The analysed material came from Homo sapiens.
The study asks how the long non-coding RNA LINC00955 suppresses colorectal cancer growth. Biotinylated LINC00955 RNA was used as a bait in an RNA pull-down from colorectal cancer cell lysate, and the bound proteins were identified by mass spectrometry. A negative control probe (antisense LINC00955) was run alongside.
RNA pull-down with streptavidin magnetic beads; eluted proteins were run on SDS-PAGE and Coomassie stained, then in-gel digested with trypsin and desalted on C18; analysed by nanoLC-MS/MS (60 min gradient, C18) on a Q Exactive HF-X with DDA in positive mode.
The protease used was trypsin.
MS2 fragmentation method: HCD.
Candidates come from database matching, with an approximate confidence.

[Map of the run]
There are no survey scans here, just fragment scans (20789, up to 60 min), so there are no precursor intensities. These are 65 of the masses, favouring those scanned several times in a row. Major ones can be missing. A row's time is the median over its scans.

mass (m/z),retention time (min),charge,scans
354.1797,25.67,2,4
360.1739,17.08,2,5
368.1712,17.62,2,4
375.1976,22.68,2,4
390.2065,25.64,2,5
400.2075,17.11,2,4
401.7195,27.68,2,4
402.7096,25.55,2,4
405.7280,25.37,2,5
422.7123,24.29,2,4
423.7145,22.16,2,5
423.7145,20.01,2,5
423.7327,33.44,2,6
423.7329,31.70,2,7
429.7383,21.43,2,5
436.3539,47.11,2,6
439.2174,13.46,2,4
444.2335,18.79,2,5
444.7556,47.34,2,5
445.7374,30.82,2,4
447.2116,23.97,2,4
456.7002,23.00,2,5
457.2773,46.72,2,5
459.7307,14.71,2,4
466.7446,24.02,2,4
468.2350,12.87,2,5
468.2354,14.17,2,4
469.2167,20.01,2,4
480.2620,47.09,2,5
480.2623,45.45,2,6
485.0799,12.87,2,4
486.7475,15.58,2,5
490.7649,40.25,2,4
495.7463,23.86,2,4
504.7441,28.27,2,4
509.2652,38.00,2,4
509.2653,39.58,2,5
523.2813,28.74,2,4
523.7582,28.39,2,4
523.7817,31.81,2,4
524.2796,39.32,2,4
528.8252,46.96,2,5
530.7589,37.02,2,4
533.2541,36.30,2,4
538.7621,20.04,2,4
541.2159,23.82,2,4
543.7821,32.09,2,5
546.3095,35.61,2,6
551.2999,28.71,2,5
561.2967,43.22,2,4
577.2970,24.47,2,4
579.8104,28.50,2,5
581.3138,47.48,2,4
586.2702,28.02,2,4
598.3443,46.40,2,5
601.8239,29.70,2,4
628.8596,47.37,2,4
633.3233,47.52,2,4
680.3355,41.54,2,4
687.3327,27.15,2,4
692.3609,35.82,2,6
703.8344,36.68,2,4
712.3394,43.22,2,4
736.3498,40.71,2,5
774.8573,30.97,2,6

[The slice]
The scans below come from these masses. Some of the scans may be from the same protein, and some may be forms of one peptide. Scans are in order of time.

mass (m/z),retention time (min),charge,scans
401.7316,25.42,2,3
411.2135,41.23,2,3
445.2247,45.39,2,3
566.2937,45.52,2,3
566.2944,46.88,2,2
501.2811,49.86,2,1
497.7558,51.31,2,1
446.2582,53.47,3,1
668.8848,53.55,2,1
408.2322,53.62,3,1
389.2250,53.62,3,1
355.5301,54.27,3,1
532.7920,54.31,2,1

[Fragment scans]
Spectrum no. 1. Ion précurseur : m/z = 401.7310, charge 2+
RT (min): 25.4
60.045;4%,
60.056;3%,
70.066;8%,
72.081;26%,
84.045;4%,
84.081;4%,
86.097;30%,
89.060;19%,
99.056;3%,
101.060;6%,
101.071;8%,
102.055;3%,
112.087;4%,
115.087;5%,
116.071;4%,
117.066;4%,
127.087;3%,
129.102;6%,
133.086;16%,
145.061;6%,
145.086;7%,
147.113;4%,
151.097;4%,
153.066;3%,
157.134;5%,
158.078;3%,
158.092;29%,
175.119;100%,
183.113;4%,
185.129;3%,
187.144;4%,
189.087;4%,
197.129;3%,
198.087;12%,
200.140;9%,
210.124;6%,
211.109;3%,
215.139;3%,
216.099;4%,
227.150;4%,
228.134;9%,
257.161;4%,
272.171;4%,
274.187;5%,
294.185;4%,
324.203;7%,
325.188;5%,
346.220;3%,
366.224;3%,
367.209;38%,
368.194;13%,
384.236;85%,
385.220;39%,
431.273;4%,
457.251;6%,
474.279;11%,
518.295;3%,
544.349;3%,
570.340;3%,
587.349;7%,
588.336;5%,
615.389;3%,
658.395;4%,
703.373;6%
First choice: GSALQK[+43.0058]R
Match confidence: 0.90
From: RNA-binding protein 25 (RBM25, P49756)
Explained peaks: immonium S at 60.045, immonium Q-NH3 at 84.045, immonium L/I at 86.097, immonium Q at 101.071, immonium R-NH3 at 112.087, a2 at 117.066, b2 at 145.061, y1-NH3 at 158.092, y1 at 175.119, b3-H2O at 198.087, b3 at 216.099, y4(2+) at 294.185, y2 at 346.220, y3-NH3 at 457.251, y3 at 474.279, y4-NH3 at 570.340, y5 at 658.395

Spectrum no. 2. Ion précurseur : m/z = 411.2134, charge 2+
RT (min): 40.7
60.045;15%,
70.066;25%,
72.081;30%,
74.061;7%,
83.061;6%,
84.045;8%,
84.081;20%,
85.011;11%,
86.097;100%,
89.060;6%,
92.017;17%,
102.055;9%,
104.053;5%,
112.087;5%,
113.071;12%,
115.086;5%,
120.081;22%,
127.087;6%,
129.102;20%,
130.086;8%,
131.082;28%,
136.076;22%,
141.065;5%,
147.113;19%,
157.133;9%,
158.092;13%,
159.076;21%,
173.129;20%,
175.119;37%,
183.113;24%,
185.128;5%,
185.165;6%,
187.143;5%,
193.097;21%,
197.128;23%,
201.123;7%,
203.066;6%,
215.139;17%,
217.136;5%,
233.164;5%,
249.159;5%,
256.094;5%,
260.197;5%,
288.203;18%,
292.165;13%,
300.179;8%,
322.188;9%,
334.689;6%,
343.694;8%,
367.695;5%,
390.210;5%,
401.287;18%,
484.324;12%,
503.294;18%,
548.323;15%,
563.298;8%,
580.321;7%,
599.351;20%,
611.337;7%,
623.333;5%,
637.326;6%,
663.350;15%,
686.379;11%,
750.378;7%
First choice: ASDM[+15.9949]LIR
Match confidence: 0.99
From: RNA-binding protein 25 (RBM25, P49756)
Explained peaks: immonium S at 60.045, immonium L/I at 86.097, immonium M at 104.053, immonium R-NH3 at 112.087, a2 at 131.082, b2-H2O at 141.065, y1-NH3 at 158.092, b2 at 159.076, y1 at 175.119, b3-H2O at 256.094, y2 at 288.203, y3 at 401.287, y4-CH4SO at 484.324, y4 at 548.323, y5-CH4SO at 599.351, y5 at 663.350, y6-CH4SO at 686.379, y6 at 750.378

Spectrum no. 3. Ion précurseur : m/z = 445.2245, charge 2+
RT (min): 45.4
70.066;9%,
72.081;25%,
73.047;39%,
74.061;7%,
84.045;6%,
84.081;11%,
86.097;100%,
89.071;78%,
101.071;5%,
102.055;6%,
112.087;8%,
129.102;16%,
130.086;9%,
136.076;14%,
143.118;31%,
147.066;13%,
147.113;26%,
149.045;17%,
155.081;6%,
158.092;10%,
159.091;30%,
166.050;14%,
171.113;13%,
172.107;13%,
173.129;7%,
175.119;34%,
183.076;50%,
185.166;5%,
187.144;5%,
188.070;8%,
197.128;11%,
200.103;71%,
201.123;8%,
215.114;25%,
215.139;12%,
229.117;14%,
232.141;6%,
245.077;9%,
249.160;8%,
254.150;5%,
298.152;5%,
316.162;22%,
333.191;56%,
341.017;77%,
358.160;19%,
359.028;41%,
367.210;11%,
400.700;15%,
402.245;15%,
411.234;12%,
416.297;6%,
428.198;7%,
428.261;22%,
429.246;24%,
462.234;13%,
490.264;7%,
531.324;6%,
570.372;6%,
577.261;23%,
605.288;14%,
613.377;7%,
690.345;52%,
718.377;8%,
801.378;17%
First choice: AQLDEWK
Match confidence: 0.99
From: RNA-binding protein 25 (RBM25, P49756)
Explained peaks: immonium E-H2O at 84.045, immonium K-NH3 at 84.081, immonium L/I at 86.097, immonium Q at 101.071, immonium E at 102.055, y1-H2O at 129.102, y1-NH3 at 130.086, y1 at 147.113, immonium W at 159.091, a2 at 172.107, b2-NH3 at 183.076, b2 at 200.103, y2-NH3 at 316.162, y2 at 333.191, LDE internal at 358.160, y6-H2O(2+) at 400.700, y3 at 462.234, y4 at 577.261, y5 at 690.345, y6-NH3 at 801.378

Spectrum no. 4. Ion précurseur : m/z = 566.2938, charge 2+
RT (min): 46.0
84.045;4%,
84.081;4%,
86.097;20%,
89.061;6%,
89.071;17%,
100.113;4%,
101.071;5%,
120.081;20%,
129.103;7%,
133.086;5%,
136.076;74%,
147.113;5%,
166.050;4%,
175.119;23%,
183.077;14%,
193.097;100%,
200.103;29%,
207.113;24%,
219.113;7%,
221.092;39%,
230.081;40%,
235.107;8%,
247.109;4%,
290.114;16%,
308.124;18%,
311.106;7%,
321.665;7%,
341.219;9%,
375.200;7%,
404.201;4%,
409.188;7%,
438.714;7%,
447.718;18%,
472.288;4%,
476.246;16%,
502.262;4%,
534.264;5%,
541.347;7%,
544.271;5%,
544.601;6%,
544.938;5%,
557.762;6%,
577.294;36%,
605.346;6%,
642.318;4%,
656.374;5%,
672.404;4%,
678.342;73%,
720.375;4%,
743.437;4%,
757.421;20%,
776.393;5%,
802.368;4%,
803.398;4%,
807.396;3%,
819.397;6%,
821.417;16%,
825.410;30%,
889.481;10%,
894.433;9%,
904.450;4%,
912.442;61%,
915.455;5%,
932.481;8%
First choice: AQLDEWK[+43.0058]AK
Match confidence: 0.30
From: RNA-binding protein 25 (RBM25, P49756), if the peptide is right
Explained peaks: immonium E-H2O at 84.045, immonium K-NH3 at 84.081, immonium L/I at 86.097, immonium Q at 101.071, y1-H2O at 129.103, y1 at 147.113, b2-NH3 at 183.077, b2 at 200.103, y6-NH3 at 802.368, y6 at 819.397, y7-NH3 at 915.455, y7 at 932.481

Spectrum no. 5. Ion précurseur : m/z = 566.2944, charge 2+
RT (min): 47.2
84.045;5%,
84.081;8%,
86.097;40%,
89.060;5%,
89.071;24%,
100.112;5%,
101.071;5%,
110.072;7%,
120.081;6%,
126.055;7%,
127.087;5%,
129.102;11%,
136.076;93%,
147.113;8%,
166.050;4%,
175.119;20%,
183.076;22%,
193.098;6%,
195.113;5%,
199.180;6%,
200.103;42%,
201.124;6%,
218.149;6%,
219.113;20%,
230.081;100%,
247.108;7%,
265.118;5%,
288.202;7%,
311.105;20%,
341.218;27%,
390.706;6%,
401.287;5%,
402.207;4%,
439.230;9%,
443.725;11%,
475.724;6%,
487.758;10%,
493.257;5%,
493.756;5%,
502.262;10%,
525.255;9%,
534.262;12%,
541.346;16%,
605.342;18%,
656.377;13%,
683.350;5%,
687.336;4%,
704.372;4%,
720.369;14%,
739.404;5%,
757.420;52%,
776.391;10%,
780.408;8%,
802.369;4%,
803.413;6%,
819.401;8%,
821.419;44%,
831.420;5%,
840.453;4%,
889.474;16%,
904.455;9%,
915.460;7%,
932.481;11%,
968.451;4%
Compared with scan 3, the neutral mass is about 242.14 Da heavier. Shared peaks include scan 3's b2 and y1. Shifted by that mass: that scan's y3 to 704.372 (y5 here), y4 to 819.401 (y6 here), y5 to 932.481 (y7 here).
First choice: AQLDEWK[+43.0058]AK
Match confidence: 0.90
From: RNA-binding protein 25 (RBM25, P49756)
Explained peaks: immonium E-H2O at 84.045, immonium K-NH3 at 84.081, immonium L/I at 86.097, immonium Q at 101.071, y1-H2O at 129.102, y1 at 147.113, b2-NH3 at 183.076, b2 at 200.103, y2-NH3 at 201.124, y2 at 218.149, y5-NH3 at 687.336, y5 at 704.372, y6-NH3 at 802.369, y6 at 819.401, y7-NH3 at 915.460, y7 at 932.481, b8-NH3 at 968.451

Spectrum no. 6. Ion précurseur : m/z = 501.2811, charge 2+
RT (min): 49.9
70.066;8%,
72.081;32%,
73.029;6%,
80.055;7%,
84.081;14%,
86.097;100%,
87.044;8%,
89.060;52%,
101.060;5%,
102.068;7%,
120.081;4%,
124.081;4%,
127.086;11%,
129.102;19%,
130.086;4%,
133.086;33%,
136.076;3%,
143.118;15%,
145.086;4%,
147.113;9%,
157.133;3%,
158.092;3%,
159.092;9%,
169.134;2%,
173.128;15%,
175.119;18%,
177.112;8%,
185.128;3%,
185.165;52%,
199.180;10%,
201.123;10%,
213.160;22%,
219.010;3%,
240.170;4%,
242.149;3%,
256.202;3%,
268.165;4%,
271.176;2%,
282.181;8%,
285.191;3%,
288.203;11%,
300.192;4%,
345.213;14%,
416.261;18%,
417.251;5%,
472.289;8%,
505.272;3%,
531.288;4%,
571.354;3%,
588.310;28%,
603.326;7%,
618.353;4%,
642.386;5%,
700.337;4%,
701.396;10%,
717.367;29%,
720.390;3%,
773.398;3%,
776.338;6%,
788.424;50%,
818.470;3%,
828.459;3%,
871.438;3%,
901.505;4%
First choice: LK[+43.0058]NWEIR
Match confidence: 0.75
From: RNA-binding protein 25 (RBM25, P49756), if the peptide is right
Explained peaks: immonium L/I at 86.097, y1-NH3 at 158.092, immonium W at 159.092, y1 at 175.119, b2-NH3 at 268.165, y2-NH3 at 271.176, b2 at 285.191, y2 at 288.203, y3 at 417.251, y4 at 603.326, y5-NH3 at 700.337, y5 at 717.367, y6-NH3 at 871.438

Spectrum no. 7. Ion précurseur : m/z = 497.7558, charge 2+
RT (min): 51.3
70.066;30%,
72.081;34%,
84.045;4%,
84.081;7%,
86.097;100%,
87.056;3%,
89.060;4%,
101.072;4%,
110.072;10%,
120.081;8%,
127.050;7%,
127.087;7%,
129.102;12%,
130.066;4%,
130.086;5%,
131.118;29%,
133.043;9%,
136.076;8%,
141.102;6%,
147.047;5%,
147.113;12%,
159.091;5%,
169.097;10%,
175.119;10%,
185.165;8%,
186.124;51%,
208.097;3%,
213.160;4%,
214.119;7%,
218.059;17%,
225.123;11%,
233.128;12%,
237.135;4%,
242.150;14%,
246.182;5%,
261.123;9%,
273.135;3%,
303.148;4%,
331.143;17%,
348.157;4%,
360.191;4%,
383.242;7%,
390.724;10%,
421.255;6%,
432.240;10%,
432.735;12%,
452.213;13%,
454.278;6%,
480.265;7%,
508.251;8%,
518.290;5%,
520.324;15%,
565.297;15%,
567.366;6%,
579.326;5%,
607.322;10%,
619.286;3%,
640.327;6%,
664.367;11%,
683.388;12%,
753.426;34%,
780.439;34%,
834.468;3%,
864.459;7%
First choice: C[+57.0215]GLVLSW[+31.9898]K
Match confidence: 0.90
From: RNA-binding protein 25 (RBM25, P49756)
Explained peaks: immonium V at 72.081, immonium K-NH3 at 84.081, immonium L/I at 86.097, y1-H2O at 129.102, y1-NH3 at 130.086, a1 at 133.043, y1 at 147.113, immonium W at 159.091, b2 at 218.059, a3 at 303.148, b3 at 331.143, y2-NH3 at 348.157, y3 at 452.213, y4 at 565.297, y5 at 664.367, y7 at 834.468

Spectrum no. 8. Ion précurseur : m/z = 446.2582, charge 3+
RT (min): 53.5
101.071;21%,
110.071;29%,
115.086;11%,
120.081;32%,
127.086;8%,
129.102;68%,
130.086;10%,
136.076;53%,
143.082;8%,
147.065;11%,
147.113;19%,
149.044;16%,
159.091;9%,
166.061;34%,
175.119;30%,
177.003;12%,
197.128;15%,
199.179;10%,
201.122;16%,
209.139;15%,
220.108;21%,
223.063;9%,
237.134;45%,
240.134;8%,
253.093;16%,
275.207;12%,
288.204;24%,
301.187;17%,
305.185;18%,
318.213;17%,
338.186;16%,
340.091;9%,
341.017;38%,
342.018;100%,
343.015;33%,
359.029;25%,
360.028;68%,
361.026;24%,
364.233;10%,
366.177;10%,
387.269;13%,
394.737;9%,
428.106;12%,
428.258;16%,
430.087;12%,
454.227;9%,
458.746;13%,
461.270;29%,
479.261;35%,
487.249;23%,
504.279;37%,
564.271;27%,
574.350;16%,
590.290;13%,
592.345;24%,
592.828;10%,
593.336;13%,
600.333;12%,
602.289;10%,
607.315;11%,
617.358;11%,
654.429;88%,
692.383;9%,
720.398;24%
First choice: LLHDLQIGEK[+43.0058]K
Match confidence: 0.90
From: RNA-binding protein 25 (RBM25, P49756)
Explained peaks: immonium Q at 101.071, immonium H at 110.071, y1-H2O at 129.102, y1-NH3 at 130.086, y1 at 147.113, a2 at 199.179, b4(2+) at 240.134, y2-NH3 at 301.187, y2 at 318.213, b3 at 364.233, LHD internal at 366.177, b4 at 479.261, y4-NH3 at 487.249, y4 at 504.279, b5 at 592.345, y5-NH3 at 600.333, y5 at 617.358, b6 at 720.398

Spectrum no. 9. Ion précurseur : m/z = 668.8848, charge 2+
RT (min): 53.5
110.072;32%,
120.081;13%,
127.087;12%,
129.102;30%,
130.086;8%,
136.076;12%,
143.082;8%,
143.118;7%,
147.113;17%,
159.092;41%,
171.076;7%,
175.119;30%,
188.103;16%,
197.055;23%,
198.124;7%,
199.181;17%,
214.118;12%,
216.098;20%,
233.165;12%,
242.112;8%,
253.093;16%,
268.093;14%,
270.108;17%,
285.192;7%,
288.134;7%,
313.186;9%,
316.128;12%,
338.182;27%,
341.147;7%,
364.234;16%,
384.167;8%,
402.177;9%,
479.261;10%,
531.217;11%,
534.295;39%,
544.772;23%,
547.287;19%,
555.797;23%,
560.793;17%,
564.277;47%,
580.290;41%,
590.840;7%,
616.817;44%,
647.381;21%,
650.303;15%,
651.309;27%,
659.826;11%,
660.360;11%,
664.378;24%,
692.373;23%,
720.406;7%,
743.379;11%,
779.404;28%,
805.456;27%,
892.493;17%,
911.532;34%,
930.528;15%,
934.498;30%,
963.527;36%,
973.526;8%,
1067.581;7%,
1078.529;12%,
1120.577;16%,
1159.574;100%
First choice: LLHDLQIGEK[+43.0058]K
Match confidence: 0.40
From: RNA-binding protein 25 (RBM25, P49756), if the peptide is right
Explained peaks: immonium H at 110.072, y1-H2O at 129.102, y1-NH3 at 130.086, y1 at 147.113, a2 at 199.181, b3 at 364.234, b4 at 479.261, y9-NH3(2+) at 547.287, y9(2+) at 555.797, b6 at 720.406, y8 at 973.526

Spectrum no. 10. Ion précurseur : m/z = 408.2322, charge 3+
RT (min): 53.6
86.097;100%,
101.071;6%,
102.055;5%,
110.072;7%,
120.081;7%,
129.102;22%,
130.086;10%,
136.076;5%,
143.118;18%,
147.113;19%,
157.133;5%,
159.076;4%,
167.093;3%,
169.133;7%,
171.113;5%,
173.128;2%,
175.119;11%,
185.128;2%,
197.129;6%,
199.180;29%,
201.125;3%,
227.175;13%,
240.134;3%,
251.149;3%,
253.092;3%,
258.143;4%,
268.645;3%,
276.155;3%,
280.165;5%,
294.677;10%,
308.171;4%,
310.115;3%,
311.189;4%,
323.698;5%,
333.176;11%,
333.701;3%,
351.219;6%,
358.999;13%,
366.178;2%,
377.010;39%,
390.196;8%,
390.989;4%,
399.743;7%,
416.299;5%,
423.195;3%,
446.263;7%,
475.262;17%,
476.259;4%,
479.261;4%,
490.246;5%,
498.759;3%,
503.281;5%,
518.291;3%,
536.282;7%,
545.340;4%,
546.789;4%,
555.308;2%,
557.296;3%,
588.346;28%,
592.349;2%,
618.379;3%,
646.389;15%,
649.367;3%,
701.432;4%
First choice: LLHD[+57.0215]LQIGEK
Match confidence: 0.35
Could also be: LLH[+57.0215]DLQIGEK (0.35)
The peaks do not settle the modification site.
From: RNA-binding protein 25 (RBM25, P49756), if the peptide is right
Explained peaks under the best match: immonium L/I at 86.097, immonium Q at 101.071, immonium E at 102.055, immonium H at 110.072, y1-H2O at 129.102, y1-NH3 at 130.086, IG-CO internal at 143.118, y1 at 147.113, y3(2+) at 167.093, IG internal at 171.113, a2 at 199.180, b2 at 227.175, LH internal at 251.149, y2-H2O at 258.143, b4(2+) at 268.645, y2 at 276.155, HD[+57.0215] internal at 310.115, y3 at 333.176, LHD[+57.0215] internal at 423.195, y4 at 446.263, y8-NH3(2+) at 490.246, y8(2+) at 498.759, b4 at 536.282, y9-NH3(2+) at 546.789, y5-NH3 at 557.296, b5 at 649.367

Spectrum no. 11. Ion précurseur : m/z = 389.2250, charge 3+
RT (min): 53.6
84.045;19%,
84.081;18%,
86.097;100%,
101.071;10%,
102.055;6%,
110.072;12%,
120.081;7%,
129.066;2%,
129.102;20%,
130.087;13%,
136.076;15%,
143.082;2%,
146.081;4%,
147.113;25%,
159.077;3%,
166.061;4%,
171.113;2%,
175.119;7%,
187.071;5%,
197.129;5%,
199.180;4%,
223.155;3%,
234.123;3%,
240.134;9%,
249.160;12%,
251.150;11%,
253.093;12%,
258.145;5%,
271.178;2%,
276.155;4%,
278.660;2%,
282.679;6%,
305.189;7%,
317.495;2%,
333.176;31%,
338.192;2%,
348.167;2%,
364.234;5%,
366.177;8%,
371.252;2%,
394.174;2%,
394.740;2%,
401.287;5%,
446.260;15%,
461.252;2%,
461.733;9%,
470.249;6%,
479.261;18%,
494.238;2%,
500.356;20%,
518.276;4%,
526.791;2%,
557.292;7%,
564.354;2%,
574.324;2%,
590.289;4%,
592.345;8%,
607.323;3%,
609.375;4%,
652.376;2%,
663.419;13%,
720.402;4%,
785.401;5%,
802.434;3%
Against scan 8, this peptide measures about 171.10 Da lighter. Recurring here: that scan's b3, b4, b4(2+), b5, b6 and y1. Shifted by that mass: that scan's y4 to 333.176 (y3 here), y5 to 446.260 (y4 here).
First choice: LLHDLQIGEK
Match confidence: 0.99
From: RNA-binding protein 25 (RBM25, P49756)
Explained peaks: immonium E-H2O at 84.045, immonium K-NH3 at 84.081, immonium L/I at 86.097, immonium Q at 101.071, immonium E at 102.055, immonium H at 110.072, y1-H2O at 129.102, y1-NH3 at 130.087, y1 at 147.113, GE-CO internal at 159.077, IG internal at 171.113, GE internal at 187.071, a2 at 199.180, LH-CO internal at 223.155, b4(2+) at 240.134, LH internal at 251.150, HD internal at 253.093, y2-H2O at 258.145, y2 at 276.155, y5-H2O(2+) at 278.660, y3 at 333.176, b3 at 364.234, LHD internal at 366.177, y4 at 446.260, b4-H2O at 461.252, y8-NH3(2+) at 461.733, y8(2+) at 470.249, b4 at 479.261, HDLQ internal at 494.238, y9-NH3(2+) at 518.276, y9(2+) at 526.791, y5-NH3 at 557.292, a5 at 564.354, y5 at 574.324, b5 at 592.345, b6 at 720.402, y7-NH3 at 785.401, y7 at 802.434

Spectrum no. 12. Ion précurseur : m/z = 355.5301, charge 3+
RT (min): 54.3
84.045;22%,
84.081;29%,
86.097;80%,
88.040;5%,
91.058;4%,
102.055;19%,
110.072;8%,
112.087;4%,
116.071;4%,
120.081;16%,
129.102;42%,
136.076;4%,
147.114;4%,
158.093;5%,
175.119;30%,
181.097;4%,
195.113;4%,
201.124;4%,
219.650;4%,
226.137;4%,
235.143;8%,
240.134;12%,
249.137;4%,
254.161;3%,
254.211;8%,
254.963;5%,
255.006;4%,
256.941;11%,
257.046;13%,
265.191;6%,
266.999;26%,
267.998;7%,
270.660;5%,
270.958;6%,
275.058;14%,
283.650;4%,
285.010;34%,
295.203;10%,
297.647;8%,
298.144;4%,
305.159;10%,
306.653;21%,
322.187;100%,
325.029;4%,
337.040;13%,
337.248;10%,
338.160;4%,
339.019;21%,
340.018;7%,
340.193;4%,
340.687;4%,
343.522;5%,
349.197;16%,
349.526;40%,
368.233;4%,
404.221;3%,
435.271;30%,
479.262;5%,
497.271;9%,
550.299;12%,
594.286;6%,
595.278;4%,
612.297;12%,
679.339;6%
First choice: EKKEDIFR
Match confidence: 0.99
From: RNA-binding protein 25 (RBM25, P49756)
Explained peaks: immonium E-H2O at 84.045, immonium K-NH3 at 84.081, immonium L/I at 86.097, immonium D at 88.040, a1 at 102.055, immonium R-NH3 at 112.087, immonium F at 120.081, y1-NH3 at 158.093, y1 at 175.119, b2-H2O at 240.134, b4-H2O(2+) at 249.137, y2-NH3 at 305.159, b5-H2O(2+) at 306.653, y2 at 322.187, p-H2O(3+) at 349.526, b3-H2O at 368.233, y6(2+) at 404.221, y3 at 435.271, b4-H2O at 497.271, y4 at 550.299, b5-H2O at 612.297, y5 at 679.339

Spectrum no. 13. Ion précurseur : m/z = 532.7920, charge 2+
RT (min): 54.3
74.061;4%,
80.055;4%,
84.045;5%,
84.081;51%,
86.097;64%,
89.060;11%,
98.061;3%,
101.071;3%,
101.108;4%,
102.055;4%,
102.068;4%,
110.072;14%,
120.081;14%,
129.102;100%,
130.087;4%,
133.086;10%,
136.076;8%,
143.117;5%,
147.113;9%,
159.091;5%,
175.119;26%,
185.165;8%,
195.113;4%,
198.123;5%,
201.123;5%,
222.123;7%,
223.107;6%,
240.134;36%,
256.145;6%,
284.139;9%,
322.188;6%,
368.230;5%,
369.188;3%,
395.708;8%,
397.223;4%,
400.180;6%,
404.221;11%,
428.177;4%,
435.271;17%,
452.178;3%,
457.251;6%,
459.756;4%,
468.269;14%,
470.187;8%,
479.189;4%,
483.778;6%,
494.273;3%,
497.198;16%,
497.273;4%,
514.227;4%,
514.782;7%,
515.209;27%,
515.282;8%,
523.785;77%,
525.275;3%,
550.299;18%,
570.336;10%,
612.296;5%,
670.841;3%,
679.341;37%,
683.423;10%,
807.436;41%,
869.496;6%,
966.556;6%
Same neutral mass as scan 12, at another charge and at about the same time. Shared peaks include that scan's y1, y2, y3, y4, y5 and y6(2+).
First choice: EKKEDIFR
Match confidence: 0.99
From: RNA-binding protein 25 (RBM25, P49756)
Explained peaks: immonium E-H2O at 84.045, immonium K-NH3 at 84.081, immonium L/I at 86.097, immonium K at 101.108, a1 at 102.055, immonium F at 120.081, y1 at 175.119, b2-H2O at 240.134, y2 at 322.188, b3-H2O at 368.230, y6-NH3(2+) at 395.708, y6(2+) at 404.221, y3 at 435.271, y7-NH3(2+) at 459.756, y7(2+) at 468.269, b4-H2O at 497.273, b4 at 515.282, p-H2O(2+) at 523.785, y4 at 550.299, b5-H2O at 612.296, y5 at 679.341, y6 at 807.436

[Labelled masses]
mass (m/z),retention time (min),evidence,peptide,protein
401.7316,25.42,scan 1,GSALQK[+43.0058]R,RBM25
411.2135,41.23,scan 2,ASDM[+15.9949]LIR,RBM25
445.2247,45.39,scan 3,AQLDEWK,RBM25
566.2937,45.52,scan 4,AQLDEWK[+43.0058]AK (only a guess),"RBM25, if the peptide is right"
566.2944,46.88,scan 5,AQLDEWK[+43.0058]AK,RBM25
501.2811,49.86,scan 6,LK[+43.0058]NWEIR (uncertain),"RBM25, if the peptide is right"
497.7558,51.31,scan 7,C[+57.0215]GLVLSW[+31.9898]K,RBM25
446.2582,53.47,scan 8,LLHDLQIGEK[+43.0058]K,RBM25
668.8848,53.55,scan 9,LLHDLQIGEK[+43.0058]K (only a guess),"RBM25, if the peptide is right"
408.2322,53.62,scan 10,LLHD[+57.0215]LQIGEK (only a guess),"RBM25, if the peptide is right"
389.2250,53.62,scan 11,LLHDLQIGEK,RBM25
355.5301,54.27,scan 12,EKKEDIFR,RBM25
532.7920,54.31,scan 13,EKKEDIFR,RBM25

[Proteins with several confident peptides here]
- Scans 1, 2, 3, 5, 7, 8, 11, 12 and 13: 8 peptides of RNA-binding protein 25 (RBM25, P49756). These scans cover residues 98-104, 110-117, 146-156, 167-175, 239-246 and 515-521 of its 843 residues. Scans 4, 6, 9 and 10 may belong here too.